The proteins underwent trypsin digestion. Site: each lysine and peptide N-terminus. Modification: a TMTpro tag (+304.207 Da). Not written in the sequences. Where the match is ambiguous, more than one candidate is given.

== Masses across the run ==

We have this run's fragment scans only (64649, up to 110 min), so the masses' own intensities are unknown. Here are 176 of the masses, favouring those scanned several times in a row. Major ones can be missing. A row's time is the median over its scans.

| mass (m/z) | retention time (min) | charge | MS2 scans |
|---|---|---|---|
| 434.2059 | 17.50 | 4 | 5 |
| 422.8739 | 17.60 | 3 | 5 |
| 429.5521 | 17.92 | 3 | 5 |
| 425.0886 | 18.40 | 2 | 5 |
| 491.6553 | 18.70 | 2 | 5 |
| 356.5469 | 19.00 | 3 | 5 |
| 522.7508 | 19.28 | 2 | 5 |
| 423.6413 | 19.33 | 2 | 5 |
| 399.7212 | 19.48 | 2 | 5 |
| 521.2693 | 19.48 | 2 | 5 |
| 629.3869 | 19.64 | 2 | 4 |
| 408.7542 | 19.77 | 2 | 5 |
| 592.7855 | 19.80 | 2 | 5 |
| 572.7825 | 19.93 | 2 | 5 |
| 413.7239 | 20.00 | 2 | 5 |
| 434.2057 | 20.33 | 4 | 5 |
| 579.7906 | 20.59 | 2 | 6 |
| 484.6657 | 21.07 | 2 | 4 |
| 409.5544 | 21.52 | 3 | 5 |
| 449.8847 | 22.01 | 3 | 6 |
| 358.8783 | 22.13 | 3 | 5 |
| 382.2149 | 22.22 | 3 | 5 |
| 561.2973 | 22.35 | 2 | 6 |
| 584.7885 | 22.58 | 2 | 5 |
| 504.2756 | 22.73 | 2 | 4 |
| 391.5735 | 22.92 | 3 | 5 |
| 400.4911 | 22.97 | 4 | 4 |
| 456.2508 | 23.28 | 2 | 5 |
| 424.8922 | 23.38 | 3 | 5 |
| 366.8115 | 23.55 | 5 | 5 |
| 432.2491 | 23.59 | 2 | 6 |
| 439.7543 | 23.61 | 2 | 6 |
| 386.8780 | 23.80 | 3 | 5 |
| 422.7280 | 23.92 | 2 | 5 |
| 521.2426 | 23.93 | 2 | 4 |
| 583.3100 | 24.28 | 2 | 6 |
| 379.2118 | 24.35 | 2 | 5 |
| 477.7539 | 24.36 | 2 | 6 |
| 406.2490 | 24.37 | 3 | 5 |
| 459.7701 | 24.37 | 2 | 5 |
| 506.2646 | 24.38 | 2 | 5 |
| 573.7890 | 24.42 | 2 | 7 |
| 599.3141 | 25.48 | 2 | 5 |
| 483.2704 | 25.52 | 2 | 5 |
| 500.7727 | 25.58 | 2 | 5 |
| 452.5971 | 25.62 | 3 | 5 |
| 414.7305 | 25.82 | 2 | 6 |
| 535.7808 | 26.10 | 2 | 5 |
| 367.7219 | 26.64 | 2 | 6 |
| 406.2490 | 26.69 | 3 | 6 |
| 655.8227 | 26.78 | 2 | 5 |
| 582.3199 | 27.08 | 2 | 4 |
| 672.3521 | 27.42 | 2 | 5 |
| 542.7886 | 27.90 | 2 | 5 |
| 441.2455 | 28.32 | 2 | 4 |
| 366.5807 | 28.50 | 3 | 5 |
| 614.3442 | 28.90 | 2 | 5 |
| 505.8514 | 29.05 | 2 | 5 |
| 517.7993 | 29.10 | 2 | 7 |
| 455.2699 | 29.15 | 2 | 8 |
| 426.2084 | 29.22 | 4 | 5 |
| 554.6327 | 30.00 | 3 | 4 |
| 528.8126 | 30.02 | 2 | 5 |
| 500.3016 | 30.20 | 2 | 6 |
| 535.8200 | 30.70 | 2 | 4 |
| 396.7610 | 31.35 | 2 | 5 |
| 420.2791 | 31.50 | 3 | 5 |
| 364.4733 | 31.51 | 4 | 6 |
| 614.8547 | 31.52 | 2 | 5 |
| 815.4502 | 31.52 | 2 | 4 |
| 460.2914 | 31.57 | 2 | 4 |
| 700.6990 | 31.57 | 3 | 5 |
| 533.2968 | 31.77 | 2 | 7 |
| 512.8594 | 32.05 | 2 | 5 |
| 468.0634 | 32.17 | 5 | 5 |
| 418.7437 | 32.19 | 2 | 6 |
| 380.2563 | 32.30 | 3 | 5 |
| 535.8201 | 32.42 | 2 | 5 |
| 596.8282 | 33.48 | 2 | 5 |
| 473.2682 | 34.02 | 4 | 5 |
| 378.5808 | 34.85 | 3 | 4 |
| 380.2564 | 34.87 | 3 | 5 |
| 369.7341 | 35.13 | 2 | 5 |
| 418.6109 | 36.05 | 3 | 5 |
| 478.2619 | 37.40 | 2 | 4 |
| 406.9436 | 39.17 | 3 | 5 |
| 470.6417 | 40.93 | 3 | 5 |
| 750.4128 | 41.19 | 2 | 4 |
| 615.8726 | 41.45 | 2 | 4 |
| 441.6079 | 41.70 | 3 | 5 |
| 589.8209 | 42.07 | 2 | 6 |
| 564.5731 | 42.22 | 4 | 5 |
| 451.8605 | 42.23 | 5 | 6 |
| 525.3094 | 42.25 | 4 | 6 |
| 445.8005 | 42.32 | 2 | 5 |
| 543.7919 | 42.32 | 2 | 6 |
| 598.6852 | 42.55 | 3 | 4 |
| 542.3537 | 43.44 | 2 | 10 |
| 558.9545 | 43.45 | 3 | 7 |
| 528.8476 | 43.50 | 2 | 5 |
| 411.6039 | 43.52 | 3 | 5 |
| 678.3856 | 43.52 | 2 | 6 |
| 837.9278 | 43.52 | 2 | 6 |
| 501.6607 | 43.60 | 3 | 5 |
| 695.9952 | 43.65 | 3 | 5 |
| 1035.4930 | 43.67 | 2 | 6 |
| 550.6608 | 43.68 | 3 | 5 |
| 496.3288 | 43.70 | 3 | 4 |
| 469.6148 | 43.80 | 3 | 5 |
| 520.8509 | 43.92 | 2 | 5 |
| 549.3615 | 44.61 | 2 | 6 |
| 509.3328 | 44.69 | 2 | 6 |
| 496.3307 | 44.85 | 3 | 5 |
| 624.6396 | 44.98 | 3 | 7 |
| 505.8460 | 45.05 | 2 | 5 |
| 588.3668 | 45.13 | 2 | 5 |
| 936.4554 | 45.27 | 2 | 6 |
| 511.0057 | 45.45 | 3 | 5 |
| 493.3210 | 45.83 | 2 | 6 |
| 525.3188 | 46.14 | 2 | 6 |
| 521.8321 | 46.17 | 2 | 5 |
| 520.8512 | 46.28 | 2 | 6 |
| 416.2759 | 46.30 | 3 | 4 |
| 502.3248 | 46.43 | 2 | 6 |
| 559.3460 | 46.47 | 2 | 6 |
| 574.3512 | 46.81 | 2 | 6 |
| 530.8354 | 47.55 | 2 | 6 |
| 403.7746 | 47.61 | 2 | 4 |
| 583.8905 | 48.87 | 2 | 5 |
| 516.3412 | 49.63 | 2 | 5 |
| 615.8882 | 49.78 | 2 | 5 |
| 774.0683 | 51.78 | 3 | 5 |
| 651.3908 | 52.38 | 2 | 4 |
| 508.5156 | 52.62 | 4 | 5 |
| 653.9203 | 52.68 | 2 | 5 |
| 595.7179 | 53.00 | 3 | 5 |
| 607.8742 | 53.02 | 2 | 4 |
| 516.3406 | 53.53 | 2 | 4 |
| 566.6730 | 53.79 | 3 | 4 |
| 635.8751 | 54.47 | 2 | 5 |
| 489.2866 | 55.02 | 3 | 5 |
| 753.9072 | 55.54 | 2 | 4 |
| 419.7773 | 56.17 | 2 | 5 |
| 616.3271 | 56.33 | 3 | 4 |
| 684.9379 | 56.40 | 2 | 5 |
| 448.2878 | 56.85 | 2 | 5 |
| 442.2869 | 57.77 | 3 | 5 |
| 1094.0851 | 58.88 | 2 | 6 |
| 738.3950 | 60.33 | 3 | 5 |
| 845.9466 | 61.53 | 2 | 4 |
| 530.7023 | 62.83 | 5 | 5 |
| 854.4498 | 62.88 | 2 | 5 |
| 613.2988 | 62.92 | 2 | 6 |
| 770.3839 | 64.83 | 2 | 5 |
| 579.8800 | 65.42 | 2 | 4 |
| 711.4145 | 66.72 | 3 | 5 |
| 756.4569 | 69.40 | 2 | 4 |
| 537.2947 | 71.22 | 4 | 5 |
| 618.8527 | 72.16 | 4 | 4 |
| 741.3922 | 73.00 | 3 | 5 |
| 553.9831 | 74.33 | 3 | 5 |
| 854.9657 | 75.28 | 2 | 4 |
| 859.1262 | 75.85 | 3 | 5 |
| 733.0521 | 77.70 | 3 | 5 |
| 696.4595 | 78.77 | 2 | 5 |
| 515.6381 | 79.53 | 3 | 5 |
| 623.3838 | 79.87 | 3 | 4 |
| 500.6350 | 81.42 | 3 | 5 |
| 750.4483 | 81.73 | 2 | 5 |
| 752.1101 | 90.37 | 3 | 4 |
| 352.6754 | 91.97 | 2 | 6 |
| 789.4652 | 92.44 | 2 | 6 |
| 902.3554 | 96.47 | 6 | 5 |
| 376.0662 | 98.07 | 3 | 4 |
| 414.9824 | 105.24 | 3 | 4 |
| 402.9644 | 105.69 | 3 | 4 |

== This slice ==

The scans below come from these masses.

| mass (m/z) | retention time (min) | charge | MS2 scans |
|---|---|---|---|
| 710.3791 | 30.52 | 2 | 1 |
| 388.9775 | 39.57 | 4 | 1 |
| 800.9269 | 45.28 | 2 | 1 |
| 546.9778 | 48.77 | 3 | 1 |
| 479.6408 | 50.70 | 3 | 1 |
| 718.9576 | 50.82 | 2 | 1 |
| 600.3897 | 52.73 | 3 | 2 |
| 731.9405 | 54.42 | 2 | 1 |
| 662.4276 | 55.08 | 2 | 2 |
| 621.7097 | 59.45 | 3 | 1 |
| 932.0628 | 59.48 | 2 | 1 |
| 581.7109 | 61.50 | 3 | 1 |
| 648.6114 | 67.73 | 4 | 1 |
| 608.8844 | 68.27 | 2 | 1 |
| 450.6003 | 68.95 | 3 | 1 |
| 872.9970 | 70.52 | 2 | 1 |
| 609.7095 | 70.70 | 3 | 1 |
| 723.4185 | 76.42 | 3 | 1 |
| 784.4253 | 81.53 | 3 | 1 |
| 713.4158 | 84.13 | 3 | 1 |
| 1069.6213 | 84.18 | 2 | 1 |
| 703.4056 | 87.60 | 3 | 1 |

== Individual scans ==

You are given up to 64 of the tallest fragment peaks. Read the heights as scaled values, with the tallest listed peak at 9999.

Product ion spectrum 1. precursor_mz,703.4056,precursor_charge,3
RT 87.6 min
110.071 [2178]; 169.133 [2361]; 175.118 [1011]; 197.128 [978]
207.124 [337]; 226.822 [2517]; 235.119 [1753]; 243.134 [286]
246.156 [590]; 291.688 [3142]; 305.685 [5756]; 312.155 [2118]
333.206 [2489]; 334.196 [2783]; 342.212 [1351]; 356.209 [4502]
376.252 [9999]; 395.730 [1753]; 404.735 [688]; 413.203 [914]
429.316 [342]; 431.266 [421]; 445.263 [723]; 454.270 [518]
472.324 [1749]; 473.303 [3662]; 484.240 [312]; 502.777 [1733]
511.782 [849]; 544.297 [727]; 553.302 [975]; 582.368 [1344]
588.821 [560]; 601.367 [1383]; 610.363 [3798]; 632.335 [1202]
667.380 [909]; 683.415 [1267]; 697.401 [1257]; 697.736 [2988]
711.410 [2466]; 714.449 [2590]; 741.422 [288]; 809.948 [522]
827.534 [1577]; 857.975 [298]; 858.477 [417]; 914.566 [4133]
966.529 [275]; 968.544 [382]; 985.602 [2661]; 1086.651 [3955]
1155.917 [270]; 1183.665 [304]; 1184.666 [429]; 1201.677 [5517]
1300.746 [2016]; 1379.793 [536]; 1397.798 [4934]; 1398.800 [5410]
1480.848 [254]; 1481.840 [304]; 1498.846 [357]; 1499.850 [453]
Proposed sequence: APHTPVDTASLLELLAR
Probability correct: 99%
Ions assigned:
ion	m/z
immonium H	110.071
int. PV-28	169.133
y1	175.118
int. PV	197.128
int. PH-28	207.124
int. PH	235.119
int. LE	243.134
y2	246.156
b3^2	305.685
int. PVD	312.155
y3-17	342.212
b4^2	356.209
b1	376.252
b5-18^2	395.730
b5^2	404.735
int. TPVD	413.203
b6-18^2	445.263
b6^2	454.270
y4	472.324
b2	473.303
int. PVDTA	484.240
b7-18^2	502.777
b7^2	511.782
b8-18^2	553.302
a3	582.368
b9-18^2	588.821
y5	601.367
b3	610.363
b10-18^2	632.335
a4	683.415
parent-18^3	697.401
parent-17^3	697.736
b4	711.410
y6	714.449
b13-18^2	809.948
y7	827.534
y16-18^2	857.975
y16-17^2	858.477
y8	914.566
y9	985.602
y10	1086.651
y11-18	1183.665
y11-18 iso1	1184.666
y11	1201.677
y12	1300.746
y13-18	1379.793
y13	1397.798
y13 iso1	1398.800
y14-18	1480.848
y14-18 iso1	1481.840
y14	1498.846
y14 iso1	1499.850

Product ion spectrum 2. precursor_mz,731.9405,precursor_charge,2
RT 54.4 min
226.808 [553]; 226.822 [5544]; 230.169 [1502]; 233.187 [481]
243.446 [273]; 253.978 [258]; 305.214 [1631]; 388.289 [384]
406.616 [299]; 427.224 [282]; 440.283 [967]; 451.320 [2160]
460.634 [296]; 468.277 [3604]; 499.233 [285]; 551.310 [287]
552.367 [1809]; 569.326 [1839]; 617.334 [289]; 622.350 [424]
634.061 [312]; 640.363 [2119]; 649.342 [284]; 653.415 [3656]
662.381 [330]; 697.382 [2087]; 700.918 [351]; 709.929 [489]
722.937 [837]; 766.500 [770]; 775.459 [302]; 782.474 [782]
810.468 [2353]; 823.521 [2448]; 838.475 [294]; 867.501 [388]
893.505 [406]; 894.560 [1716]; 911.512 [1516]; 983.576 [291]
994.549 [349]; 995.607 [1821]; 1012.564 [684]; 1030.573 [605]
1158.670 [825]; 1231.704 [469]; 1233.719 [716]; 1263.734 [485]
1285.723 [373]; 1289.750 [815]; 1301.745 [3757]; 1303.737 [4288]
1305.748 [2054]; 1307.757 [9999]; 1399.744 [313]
Proposed sequence: YTAGLTTK
Probability correct: 99%
Ions assigned:
ion	m/z
tag ion	305.214
a1	440.283
y1	451.320
b1	468.277
b2-18	551.310
y2	552.367
b2	569.326
b3-18	622.350
b3	640.363
y3	653.415
b4	697.382
parent-18^2	722.937
y4	766.500
a5	782.474
b5	810.468
y5	823.521
b6-18	893.505
y6	894.560
b6	911.512
b7-18	994.549
y7	995.607
b7	1012.564

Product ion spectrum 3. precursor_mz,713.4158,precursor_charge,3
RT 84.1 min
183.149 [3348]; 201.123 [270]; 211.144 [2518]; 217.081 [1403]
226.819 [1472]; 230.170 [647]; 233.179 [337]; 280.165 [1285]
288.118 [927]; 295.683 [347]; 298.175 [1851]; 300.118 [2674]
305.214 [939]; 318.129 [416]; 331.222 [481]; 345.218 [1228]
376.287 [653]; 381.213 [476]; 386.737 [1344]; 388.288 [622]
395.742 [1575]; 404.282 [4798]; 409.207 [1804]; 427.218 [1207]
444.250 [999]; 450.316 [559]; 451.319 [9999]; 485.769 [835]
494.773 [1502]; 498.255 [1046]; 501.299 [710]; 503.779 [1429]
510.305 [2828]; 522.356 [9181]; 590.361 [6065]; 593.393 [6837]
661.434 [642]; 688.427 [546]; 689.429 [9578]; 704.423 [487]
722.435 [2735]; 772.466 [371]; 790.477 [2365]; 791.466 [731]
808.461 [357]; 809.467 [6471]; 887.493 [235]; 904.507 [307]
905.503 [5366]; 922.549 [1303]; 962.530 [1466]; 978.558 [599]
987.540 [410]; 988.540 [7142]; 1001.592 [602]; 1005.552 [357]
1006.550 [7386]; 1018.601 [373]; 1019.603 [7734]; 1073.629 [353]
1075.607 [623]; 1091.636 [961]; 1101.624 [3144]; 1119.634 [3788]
Proposed sequence: VWVTDTIPLSEAAK
Probability correct: 99%
Ions assigned:
ion	m/z
int. IP-28	183.149
int. VT	201.123
int. IP	211.144
int. TD	217.081
int. PLS-18	280.165
int. SEA	288.118
int. PLS	298.175
int. TDT-18	300.118
tag ion	305.214
int. TDT	318.129
a1	376.287
b1	404.282
int. DTIP	427.218
y1	451.319
int. PLSEA	498.255
y7-18^2	501.299
y7^2	510.305
y2	522.356
b2	590.361
y3	593.393
a3	661.434
b3	689.429
y4-18	704.423
y4	722.435
b4-18	772.466
b4	790.477
y5	809.467
b5-18	887.493
b5	905.503
y6	922.549
a6	978.558
b6-18	988.540
y7-18	1001.592
b6	1006.550
y7	1019.603
a7	1091.636
b7-18	1101.624
b7	1119.634

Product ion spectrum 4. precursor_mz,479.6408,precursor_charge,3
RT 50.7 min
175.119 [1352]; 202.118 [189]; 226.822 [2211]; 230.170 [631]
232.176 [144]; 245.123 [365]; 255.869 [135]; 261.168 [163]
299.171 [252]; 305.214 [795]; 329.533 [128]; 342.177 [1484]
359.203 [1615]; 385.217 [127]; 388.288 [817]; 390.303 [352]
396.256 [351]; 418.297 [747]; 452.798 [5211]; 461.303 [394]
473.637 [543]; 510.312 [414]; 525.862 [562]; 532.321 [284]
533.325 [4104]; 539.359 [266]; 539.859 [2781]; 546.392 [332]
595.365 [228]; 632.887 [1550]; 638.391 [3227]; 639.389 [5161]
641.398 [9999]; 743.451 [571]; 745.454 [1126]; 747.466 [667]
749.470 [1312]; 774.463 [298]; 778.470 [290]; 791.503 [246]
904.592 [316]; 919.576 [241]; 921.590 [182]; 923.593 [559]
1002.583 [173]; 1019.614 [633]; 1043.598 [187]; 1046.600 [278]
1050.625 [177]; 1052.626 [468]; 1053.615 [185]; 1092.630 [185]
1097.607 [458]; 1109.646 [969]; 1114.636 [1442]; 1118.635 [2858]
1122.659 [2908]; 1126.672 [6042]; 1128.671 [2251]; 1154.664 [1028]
Proposed sequence: IDIKPSR
Probability correct: 99%
Ions assigned:
ion	m/z
y1	175.119
y2-17	245.123
tag ion	305.214
y3-17	342.177
y3	359.203
a1	390.303
y4^2	396.256
b1	418.297
y5^2	452.798
parent-18^3	473.637
y6^2	510.312
b2	533.325
b4^2	539.859
y4	791.503
y5	904.592
y6-17	1002.583
y6	1019.614

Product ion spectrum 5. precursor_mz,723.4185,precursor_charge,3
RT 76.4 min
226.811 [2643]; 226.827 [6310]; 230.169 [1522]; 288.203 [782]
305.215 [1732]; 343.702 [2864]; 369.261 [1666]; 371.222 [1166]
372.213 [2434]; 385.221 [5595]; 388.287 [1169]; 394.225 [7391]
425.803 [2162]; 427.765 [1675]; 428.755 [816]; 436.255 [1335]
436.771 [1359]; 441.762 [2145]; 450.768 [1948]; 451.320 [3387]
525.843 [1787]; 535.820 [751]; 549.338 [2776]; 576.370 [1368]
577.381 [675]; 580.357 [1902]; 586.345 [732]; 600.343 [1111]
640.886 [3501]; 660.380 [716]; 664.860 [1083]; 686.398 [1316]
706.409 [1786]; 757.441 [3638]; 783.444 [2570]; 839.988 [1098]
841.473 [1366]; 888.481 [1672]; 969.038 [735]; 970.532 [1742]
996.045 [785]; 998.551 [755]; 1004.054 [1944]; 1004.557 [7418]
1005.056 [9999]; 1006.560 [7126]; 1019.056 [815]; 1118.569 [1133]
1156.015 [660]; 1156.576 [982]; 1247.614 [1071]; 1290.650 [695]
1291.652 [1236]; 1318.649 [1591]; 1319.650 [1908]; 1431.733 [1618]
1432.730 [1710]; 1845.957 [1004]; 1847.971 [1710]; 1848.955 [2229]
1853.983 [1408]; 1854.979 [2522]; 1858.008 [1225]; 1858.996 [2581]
Proposed sequence: KIAETEMPGLMALR
Probability correct: 99%
Ions assigned:
ion	m/z
y2	288.203
tag ion	305.215
b1^2	369.261
b2^2	425.803
b4^2	525.843
b5^2	576.370
b6^2	640.886
y6	660.380
b7^2	706.409
y7	757.441
b9^2	783.444
b10^2	839.988
y8	888.481
y10	1118.569
y11	1247.614
y12	1318.649
y12 iso1	1319.650
y13	1431.733
y13 iso1	1432.730

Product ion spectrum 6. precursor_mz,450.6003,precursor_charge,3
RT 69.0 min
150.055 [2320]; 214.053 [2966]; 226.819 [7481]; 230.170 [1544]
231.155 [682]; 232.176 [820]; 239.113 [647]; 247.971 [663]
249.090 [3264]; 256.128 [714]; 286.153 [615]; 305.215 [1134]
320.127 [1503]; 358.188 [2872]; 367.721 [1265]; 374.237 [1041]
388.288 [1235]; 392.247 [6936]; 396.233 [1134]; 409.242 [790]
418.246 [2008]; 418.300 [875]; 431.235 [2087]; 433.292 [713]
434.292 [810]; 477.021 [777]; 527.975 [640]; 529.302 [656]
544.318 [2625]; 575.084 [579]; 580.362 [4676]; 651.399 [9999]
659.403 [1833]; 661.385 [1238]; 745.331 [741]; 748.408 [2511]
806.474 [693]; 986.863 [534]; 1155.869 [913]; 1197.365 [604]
Proposed sequence: SPLGFIQQR
Probability correct: 99%
Ions assigned:
ion	m/z
y2-17	286.153
tag ion	305.215
b1	392.247
y3	431.235
y4	544.318
b4	659.403
y6	748.408
b5	806.474

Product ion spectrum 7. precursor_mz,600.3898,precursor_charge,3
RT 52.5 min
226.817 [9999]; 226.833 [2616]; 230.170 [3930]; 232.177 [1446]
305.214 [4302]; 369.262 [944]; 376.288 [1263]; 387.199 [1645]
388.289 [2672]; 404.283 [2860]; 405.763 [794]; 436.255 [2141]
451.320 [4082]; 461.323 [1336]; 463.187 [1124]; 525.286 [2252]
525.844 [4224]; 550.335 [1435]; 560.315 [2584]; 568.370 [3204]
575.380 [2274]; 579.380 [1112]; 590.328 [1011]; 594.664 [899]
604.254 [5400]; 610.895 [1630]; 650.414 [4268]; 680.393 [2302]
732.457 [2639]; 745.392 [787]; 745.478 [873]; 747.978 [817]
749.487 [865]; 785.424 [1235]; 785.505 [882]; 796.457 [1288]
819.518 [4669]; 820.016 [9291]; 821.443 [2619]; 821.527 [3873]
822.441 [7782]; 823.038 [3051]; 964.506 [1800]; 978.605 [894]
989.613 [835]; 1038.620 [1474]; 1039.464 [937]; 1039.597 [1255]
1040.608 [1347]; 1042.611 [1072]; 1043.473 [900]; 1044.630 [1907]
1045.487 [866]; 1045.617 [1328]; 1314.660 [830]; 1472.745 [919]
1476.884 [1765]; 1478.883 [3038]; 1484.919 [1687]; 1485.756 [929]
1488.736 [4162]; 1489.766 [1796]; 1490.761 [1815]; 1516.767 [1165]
Proposed sequence: KALEVAQK
Probability correct: 99%
Ions assigned:
ion	m/z
tag ion	305.214
b1^2	369.262
y1	451.320
b3^2	461.323
b4^2	525.844
b5^2	575.380
y2	579.380
b6^2	610.895
y3	650.414
y4-17	732.457
y4	749.487
y7-18	1044.630
y7-17	1045.617

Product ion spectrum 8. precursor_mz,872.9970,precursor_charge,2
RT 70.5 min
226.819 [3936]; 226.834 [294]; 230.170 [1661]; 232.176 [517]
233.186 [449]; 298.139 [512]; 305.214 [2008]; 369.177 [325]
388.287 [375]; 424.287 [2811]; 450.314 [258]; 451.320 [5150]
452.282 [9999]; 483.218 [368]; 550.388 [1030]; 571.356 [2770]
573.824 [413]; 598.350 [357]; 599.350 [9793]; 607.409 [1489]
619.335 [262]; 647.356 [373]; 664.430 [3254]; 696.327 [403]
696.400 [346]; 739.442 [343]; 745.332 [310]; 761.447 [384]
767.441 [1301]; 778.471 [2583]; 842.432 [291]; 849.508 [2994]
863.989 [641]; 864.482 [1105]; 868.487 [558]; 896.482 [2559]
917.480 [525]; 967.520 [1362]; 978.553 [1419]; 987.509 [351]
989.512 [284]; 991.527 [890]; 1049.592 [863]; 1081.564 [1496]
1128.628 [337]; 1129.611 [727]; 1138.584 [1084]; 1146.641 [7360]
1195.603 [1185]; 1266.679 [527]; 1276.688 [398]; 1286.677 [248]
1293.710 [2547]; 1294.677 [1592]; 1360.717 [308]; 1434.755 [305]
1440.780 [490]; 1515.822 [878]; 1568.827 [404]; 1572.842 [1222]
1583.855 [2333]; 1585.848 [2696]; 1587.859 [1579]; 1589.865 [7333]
Proposed sequence: FFPAEANGGVK
Probability correct: 99%
Ions assigned:
ion	m/z
int. PAE	298.139
tag ion	305.214
int. PAEA	369.177
a1	424.287
y1	451.320
b1	452.282
int. PAEAN	483.218
y2	550.388
a2	571.356
y9^2	573.824
b2	599.350
y3	607.409
y10^2	647.356
y4	664.430
b3	696.400
a4	739.442
y5-17	761.447
b4	767.441
y5	778.471
y6	849.508
parent-18^2	863.989
parent-17^2	864.482
a5	868.487
b5	896.482
b6	967.520
y7	978.553
y8	1049.592
b7	1081.564
y9-18	1128.628
y9-17	1129.611
b8	1138.584
y9	1146.641
b9	1195.603
a10	1266.679
y10	1293.710
b10	1294.677

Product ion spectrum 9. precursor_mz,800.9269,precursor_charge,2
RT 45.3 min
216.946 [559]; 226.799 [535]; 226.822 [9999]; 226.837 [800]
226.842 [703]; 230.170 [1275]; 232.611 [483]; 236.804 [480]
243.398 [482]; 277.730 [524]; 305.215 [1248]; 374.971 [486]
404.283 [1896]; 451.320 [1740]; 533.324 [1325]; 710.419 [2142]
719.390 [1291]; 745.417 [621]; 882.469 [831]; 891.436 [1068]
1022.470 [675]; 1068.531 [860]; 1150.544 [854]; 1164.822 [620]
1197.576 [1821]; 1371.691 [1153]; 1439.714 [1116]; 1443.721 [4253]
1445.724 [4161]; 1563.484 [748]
Proposed sequence: VEGEGDMQK
Probability correct: 99%
Ions assigned:
ion	m/z
tag ion	305.215
b1	404.283
y1	451.320
b2	533.324
y3	710.419
b4	719.390
y5	882.469
b6	891.436
b7	1022.470
y7	1068.531
b8	1150.544
y8	1197.576

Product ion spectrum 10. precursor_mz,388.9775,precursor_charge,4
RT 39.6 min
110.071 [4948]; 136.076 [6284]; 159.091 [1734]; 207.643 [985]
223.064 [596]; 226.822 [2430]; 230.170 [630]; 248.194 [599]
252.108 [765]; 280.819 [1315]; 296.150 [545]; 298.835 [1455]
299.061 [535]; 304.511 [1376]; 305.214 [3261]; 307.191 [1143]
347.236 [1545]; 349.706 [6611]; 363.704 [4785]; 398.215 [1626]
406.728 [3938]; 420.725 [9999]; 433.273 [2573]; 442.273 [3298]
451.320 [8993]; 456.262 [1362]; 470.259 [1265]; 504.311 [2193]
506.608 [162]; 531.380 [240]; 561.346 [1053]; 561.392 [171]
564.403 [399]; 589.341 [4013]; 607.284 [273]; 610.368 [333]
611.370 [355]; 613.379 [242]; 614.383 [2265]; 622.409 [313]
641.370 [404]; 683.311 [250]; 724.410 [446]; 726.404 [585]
Proposed sequence: HFHNVYK
Probability correct: 99%
Ions assigned:
ion	m/z
immonium H	110.071
immonium Y	136.076
int. HN	252.108
b4^3	280.819
tag ion	305.214
b3^2	363.704
b4^2	420.725
b1	442.273
y1	451.320
b5^2	470.259
a2	561.346
b2	589.341
y2	614.383
b3	726.404

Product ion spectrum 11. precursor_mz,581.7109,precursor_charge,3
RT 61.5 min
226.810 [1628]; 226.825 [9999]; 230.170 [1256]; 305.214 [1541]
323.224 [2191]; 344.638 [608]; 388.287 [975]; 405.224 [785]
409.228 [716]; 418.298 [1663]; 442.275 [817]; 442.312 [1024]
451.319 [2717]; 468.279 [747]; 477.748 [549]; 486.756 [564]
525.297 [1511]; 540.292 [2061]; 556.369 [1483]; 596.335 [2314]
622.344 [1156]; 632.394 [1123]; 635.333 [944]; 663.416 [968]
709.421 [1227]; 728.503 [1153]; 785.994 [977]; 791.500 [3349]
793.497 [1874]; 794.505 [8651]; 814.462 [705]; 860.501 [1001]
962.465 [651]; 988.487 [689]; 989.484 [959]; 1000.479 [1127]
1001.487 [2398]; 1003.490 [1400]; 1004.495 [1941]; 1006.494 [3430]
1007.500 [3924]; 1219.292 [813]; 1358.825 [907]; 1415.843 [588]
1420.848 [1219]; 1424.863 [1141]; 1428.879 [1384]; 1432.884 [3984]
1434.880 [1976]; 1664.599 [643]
Proposed sequence: IVDIDKK
Probability correct: 45%
Next best: none of these (prob. 55%)
Ions assigned:
ion	m/z
tag ion	305.214
b1	418.298
y2^2	442.312
y1	451.319
y4^2	556.369
b3	632.394
y6^2	663.416
b5	860.501

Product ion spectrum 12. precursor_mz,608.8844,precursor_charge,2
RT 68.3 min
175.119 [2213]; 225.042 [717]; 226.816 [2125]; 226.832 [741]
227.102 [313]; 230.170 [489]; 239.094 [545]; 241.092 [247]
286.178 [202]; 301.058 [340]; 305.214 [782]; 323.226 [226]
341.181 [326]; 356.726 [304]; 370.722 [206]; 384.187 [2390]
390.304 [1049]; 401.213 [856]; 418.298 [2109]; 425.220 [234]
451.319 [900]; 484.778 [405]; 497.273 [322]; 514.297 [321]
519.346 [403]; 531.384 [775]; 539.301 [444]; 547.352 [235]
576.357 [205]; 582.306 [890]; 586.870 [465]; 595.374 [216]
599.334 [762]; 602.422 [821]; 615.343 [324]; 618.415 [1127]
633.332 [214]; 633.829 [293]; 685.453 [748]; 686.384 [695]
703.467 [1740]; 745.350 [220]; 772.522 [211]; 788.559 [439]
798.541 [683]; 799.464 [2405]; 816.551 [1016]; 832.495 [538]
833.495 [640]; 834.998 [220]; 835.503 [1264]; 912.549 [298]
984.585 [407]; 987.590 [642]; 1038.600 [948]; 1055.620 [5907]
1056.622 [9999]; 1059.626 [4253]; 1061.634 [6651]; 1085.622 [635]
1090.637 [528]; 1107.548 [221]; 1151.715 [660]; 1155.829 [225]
Proposed sequence: ILATLPER
Probability correct: 90%
Ions assigned:
ion	m/z
y1	175.119
int. LAT	286.178
tag ion	305.214
y3-17	384.187
a1	390.304
y3	401.213
b1	418.298
y4-17	497.273
y4	514.297
b2	531.384
b3	602.422
y5	615.343
b4-18	685.453
y6	686.384
b4	703.467
a5	788.559
b5-18	798.541
y7	799.464
b5	816.551

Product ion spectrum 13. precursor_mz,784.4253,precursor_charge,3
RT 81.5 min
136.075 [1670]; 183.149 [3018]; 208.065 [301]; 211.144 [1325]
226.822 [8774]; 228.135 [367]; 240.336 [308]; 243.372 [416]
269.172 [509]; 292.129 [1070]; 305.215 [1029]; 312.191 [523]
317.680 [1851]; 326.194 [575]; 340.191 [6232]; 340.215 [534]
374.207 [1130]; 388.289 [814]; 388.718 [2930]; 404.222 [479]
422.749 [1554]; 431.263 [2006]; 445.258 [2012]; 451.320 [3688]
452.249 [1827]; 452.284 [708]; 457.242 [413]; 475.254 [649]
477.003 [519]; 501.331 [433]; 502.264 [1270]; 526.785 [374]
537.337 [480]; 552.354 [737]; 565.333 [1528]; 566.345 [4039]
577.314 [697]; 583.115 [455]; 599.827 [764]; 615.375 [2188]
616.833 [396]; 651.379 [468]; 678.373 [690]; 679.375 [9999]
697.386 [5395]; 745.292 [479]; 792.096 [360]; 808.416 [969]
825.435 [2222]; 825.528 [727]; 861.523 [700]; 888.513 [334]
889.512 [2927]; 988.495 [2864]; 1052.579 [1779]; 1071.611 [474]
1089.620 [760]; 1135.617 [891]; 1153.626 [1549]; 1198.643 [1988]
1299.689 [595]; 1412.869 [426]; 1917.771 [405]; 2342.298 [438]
Proposed sequence: M[Oxidation]INPIYTPIYQMDK
Probability correct: 99%
Ions assigned:
ion	m/z
immonium Y	136.075
int. PI-28	183.149
int. PI	211.144
int. IN	228.135
int. YQ	292.129
tag ion	305.215
int. TPI	312.191
y3-18^2	340.191
int. PIY	374.207
y4-18^2	404.222
y1	451.320
b1	452.249
int. PIYT	475.254
b2-64	501.331
int. PIYQ	502.264
a2	537.337
b2	565.333
y2	566.345
y7^2	599.827
b3-64	615.375
a3	651.379
b3	679.375
y3	697.386
y4-17	808.416
a5	861.523
b5	889.512
b6	1052.579
b7-64	1089.620
b7-18	1135.617
b7	1153.626
y7	1198.643
y8	1299.689

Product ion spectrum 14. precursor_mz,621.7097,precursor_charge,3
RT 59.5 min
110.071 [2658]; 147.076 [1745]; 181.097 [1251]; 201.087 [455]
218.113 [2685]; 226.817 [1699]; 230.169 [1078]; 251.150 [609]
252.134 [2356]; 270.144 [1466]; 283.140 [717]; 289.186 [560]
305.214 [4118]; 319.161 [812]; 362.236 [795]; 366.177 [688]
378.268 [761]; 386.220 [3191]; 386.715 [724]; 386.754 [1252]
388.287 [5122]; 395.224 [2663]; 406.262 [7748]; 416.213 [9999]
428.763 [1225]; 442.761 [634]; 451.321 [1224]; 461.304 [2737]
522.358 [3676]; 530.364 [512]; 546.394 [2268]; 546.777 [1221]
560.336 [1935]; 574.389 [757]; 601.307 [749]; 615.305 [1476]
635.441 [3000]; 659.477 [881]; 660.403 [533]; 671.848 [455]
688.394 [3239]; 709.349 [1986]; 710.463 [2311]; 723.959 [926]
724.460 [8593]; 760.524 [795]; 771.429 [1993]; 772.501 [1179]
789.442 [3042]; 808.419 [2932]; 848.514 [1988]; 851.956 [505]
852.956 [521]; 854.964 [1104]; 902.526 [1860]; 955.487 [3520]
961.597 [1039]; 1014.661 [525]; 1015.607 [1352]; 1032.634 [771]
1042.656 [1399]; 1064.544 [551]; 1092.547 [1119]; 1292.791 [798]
Proposed sequence: TPGQTLLKPTAQ
Probability correct: 99%
Ions assigned:
ion	m/z
y1	147.076
y2-17	201.087
y2	218.113
int. PTA-18	252.134
int. PTA	270.144
int. PGQ	283.140
tag ion	305.214
y3	319.161
a1	378.268
b1	406.262
y4	416.213
int. KP	530.364
int. LK	546.394
b3	560.336
int. LLK	659.477
a4	660.403
b4	688.394
b8^2	724.460
int. TLLK	760.524
b5-18	771.429
b5	789.442
y5	848.514
b6	902.526
y6	961.597
b7	1015.607

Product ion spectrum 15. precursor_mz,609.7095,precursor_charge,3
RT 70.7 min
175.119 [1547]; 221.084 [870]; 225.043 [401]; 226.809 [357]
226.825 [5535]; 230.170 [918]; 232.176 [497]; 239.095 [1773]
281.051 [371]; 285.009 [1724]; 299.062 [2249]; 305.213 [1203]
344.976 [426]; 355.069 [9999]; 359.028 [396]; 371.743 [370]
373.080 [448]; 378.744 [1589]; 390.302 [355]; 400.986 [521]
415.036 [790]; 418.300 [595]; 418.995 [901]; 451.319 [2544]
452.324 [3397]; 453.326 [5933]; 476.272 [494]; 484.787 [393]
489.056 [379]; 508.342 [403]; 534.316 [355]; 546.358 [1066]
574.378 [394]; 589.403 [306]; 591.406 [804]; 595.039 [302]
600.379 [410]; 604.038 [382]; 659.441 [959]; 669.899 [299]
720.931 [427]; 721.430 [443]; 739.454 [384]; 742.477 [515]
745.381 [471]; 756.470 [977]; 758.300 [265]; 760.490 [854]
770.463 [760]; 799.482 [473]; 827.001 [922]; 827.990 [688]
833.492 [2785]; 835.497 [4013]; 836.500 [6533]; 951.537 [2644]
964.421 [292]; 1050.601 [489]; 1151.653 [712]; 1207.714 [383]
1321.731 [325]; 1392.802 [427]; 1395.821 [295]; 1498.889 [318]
Proposed sequence: LAGITVPDRVNVIR
Probability correct: 99%
Ions assigned:
ion	m/z
y1	175.119
tag ion	305.213
y6^2	378.744
a1	390.302
b1	418.300
y8-17^2	476.272
y8^2	484.787
y9^2	534.316
b3	546.358
y5	600.379
parent-17^3	604.038
b4	659.441
y12^2	669.899
b11^2	720.931
b11^2 iso1	721.430
y6-17	739.454
b5-18	742.477
b5	760.490
b12^2	770.463
b13^2	827.001
y8-17	951.537
y9-17	1050.601
y10-17	1151.653
y13-17	1392.802

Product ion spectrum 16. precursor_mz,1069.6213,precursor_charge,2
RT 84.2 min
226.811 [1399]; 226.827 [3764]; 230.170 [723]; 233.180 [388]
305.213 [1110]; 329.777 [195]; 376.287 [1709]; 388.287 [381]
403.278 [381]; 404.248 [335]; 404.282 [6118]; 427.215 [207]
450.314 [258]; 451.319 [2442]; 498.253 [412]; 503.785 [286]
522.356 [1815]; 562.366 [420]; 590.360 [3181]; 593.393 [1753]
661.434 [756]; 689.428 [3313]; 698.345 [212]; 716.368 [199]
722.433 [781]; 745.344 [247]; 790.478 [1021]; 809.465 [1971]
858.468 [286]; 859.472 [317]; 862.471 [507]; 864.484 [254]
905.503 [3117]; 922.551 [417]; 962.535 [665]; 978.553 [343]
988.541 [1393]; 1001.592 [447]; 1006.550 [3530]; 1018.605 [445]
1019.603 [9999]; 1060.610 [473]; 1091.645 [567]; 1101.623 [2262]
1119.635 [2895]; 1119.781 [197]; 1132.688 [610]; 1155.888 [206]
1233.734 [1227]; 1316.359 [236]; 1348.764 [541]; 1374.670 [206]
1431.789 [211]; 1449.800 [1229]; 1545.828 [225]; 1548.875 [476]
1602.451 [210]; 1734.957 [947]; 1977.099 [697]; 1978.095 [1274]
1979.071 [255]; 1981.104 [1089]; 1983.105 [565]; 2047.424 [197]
Same neutral mass as scan 3, at another charge and at about the same time. Recurring here: scan 3's b7, y1, y2, y3, y4, y5, y6 and y7.
Proposed sequence: VWVTDTIPLSEAAK
Probability correct: 99%
Ions assigned:
ion	m/z
tag ion	305.213
a1	376.287
b1	404.282
int. DTIP	427.215
y1	451.319
int. PLSEA	498.253
y2	522.356
a2	562.366
b2	590.360
y3	593.393
a3	661.434
b3	689.428
y4	722.433
b4	790.478
y5	809.465
y13-17^2	859.472
b5	905.503
y6	922.551
a6	978.553
b6-18	988.541
y7-18	1001.592
b6	1006.550
y7	1019.603
parent-18^2	1060.610
a7	1091.645
b7-18	1101.623
b7	1119.635
y8	1132.688
y9	1233.734
y10	1348.764
y11-18	1431.789
y11	1449.800
y12	1548.875
y13	1734.957

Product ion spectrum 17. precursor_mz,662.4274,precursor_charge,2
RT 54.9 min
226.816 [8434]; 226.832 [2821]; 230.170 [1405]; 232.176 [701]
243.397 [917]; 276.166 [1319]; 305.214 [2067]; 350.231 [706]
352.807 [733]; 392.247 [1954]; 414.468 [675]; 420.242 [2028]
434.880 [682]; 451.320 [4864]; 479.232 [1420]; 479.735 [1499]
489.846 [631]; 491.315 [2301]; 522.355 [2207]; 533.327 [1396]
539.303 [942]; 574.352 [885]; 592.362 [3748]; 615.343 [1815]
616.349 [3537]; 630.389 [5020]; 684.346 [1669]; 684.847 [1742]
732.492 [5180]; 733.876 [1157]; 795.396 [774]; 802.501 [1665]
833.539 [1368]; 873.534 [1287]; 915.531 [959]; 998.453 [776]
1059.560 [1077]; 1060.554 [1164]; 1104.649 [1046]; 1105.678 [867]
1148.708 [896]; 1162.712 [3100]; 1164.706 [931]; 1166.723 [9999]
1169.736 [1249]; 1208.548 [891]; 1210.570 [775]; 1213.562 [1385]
Proposed sequence: SVTPLAK
Probability correct: 65%
Next best: none of these (prob. 35%)
Ions assigned:
ion	m/z
tag ion	305.214
b1	392.247
y1	451.320
b2	491.315
y2	522.355
b3-18	574.352
b3	592.362
y4	732.492
b5	802.501
y5	833.539
b6	873.534

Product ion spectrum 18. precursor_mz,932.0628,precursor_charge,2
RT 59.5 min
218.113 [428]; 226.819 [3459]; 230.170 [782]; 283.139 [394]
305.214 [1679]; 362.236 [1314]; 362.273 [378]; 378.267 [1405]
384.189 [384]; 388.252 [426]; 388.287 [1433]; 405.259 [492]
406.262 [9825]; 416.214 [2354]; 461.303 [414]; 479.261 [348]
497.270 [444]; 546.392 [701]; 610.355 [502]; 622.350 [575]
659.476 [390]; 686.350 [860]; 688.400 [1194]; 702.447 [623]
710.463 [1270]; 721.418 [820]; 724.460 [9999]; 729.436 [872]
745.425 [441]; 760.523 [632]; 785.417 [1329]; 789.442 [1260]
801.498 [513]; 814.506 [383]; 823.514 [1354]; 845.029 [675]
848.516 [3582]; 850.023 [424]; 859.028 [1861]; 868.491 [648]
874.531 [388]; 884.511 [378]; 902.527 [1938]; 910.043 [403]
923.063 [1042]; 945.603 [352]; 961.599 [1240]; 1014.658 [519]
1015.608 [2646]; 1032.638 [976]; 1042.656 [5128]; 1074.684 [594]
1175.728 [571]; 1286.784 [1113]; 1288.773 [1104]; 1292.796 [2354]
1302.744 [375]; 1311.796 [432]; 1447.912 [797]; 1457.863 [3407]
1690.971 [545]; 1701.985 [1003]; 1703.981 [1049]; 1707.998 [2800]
Same neutral mass as scan 14, at another charge and at about the same time. The peaks in common include scan 14's b5, b6, b7, b8^2, y2, y4, y5 and y6.
Proposed sequence: TPGQTLLKPTAQ
Probability correct: 99%
Ions assigned:
ion	m/z
y2	218.113
int. PGQ	283.139
tag ion	305.214
a1	378.267
int. PGQT	384.189
b1	406.262
y4	416.214
int. PGQTL	497.270
int. LK	546.392
int. PGQTLL	610.355
int. LLK	659.476
b4	688.400
int. KPTA	702.447
b8^2	724.460
y11^2	729.436
int. TLLK	760.523
b5	789.442
b10-18^2	814.506
b10^2	823.514
y5	848.516
b11-18^2	850.023
b11^2	859.028
a6	874.531
b6-18	884.511
b6	902.527
parent-18^2	923.063
y6	961.599
b7	1015.608
y7	1074.684
y8	1175.728
b8	1447.912
y11	1457.863

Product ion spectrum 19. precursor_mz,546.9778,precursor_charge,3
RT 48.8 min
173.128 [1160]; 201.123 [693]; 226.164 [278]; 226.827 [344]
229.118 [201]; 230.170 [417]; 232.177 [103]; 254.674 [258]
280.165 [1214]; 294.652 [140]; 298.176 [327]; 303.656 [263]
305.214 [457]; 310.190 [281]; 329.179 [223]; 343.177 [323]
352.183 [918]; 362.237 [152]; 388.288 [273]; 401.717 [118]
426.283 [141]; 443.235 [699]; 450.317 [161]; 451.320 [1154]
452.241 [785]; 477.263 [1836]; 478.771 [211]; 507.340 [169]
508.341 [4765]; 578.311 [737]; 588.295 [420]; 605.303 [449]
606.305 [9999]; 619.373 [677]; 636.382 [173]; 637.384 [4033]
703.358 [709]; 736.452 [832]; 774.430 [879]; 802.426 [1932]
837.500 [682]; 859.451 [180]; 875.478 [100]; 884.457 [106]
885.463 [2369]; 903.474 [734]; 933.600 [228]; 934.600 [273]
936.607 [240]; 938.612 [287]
Proposed sequence: GDEPVTVEGK
Probability correct: 99%
Ions assigned:
ion	m/z
int. VT-28	173.128
int. VT	201.123
y1^2	226.164
int. VE	229.118
y2^2	254.674
int. PVT-18	280.165
int. PVT	298.176
tag ion	305.214
y3-18^2	310.190
b1	362.237
y1	451.320
b2	477.263
y2	508.341
a3	578.311
b3-18	588.295
b3	606.305
y3-18	619.373
y3	637.384
b4	703.358
y4	736.452
a5	774.430
b5	802.426
y5	837.500
a6	875.478
b6-18	885.463
b6	903.474

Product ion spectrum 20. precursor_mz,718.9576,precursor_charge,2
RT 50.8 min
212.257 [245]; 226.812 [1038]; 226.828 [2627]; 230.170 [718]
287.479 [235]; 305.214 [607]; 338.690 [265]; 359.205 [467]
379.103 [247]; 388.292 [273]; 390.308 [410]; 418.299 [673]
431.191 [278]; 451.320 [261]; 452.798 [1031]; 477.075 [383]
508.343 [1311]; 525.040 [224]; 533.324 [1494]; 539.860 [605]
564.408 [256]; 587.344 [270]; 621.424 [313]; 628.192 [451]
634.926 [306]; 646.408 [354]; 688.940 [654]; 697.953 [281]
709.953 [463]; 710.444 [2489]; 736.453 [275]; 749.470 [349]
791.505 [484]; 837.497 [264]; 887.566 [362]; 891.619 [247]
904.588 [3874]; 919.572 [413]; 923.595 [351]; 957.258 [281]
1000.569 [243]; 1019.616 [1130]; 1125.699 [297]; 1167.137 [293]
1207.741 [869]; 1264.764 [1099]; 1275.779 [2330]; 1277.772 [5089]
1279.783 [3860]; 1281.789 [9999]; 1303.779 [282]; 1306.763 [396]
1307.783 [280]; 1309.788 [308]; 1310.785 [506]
The same neutral mass as scan 4, in a different charge state and at about the same time. Shared peaks include that scan's b1, b2, b4^2, y3, y4, y5, y5^2 and y6.
Proposed sequence: IDIKPSR
Probability correct: 85%
Next best: none of these (prob. 15%)
Ions assigned:
ion	m/z
tag ion	305.214
y3	359.205
a1	390.308
b1	418.299
y5^2	452.798
b2	533.324
b4^2	539.860
b3	646.408
parent-18^2	709.953
parent-17^2	710.444
y4	791.505
y5-17	887.566
y5	904.588
y6	1019.616

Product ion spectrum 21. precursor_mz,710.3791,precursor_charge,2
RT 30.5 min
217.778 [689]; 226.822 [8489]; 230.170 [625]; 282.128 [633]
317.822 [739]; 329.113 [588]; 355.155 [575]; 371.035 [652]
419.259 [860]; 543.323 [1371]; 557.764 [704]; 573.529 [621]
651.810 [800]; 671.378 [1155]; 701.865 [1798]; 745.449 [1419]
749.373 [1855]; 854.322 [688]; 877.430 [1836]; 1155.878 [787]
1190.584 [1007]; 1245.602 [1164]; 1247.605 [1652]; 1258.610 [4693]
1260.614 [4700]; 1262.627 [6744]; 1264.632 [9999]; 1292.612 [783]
Proposed sequence: no reliable match

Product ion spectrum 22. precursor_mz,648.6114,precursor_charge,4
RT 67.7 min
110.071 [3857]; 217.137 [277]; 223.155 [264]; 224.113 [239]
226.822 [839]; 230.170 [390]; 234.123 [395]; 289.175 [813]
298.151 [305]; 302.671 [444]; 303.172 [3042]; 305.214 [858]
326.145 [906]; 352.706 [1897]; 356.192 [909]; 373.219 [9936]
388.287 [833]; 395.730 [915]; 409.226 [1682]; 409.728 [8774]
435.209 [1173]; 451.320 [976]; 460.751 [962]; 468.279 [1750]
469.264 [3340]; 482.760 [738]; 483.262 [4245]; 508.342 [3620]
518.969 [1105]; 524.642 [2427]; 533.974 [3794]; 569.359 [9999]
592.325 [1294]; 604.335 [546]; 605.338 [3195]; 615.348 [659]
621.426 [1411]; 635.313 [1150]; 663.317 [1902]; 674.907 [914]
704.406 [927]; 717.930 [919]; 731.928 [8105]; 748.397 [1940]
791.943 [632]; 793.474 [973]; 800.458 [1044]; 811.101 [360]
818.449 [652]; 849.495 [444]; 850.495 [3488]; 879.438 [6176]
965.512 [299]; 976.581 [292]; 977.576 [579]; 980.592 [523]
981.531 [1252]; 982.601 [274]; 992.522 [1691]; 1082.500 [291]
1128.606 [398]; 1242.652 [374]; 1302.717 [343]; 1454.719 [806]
Proposed sequence: SAELKPGGNHIMLFDPTR
Probability correct: 99%
Ions assigned:
ion	m/z
immonium H	110.071
tag ion	305.214
int. PGGN	326.145
y3-17	356.192
y3	373.219
b10^3	533.974
b5^2	569.359
b3	592.325
b12^3	615.348
y5	635.313
b8^2	674.907
b9^2	731.928
y6	748.397
b10-17^2	791.943
b10^2	800.458
y7	879.438
y8	992.522
y13	1454.719
Looks chimeric with: YHVNFMGGDLGK, charge 3, m/z 649.35; its peaks: y1 451.320, y2 508.342, b2 605.338, y3 621.426, b3 704.406, y5 793.474, b4 818.449, y6 850.495, b5 965.512, y7 981.531, y8 1128.606, y9 1242.652

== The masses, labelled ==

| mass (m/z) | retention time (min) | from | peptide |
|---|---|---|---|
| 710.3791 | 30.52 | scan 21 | unlabelled |
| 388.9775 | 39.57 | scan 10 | HFHNVYK |
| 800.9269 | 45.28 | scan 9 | VEGEGDMQK |
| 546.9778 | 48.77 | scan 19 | GDEPVTVEGK |
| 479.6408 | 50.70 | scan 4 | IDIKPSR |
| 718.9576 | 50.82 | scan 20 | IDIKPSR |
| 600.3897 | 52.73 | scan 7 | KALEVAQK |
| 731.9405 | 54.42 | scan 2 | YTAGLTTK |
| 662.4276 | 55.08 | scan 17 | SVTPLAK (uncertain) |
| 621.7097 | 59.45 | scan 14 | TPGQTLLKPTAQ |
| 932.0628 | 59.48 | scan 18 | TPGQTLLKPTAQ |
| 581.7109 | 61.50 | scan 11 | IVDIDKK (only a guess) |
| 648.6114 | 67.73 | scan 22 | SAELKPGGNHIMLFDPTR |
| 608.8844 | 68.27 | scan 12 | ILATLPER |
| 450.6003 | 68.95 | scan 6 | SPLGFIQQR |
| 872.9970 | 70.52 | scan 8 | FFPAEANGGVK |
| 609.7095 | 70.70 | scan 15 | LAGITVPDRVNVIR |
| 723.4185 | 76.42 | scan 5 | KIAETEMPGLMALR |
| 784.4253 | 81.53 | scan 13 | M[Oxidation]INPIYTPIYQMDK |
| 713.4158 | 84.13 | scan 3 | VWVTDTIPLSEAAK |
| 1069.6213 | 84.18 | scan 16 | VWVTDTIPLSEAAK |
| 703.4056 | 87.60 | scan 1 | APHTPVDTASLLELLAR |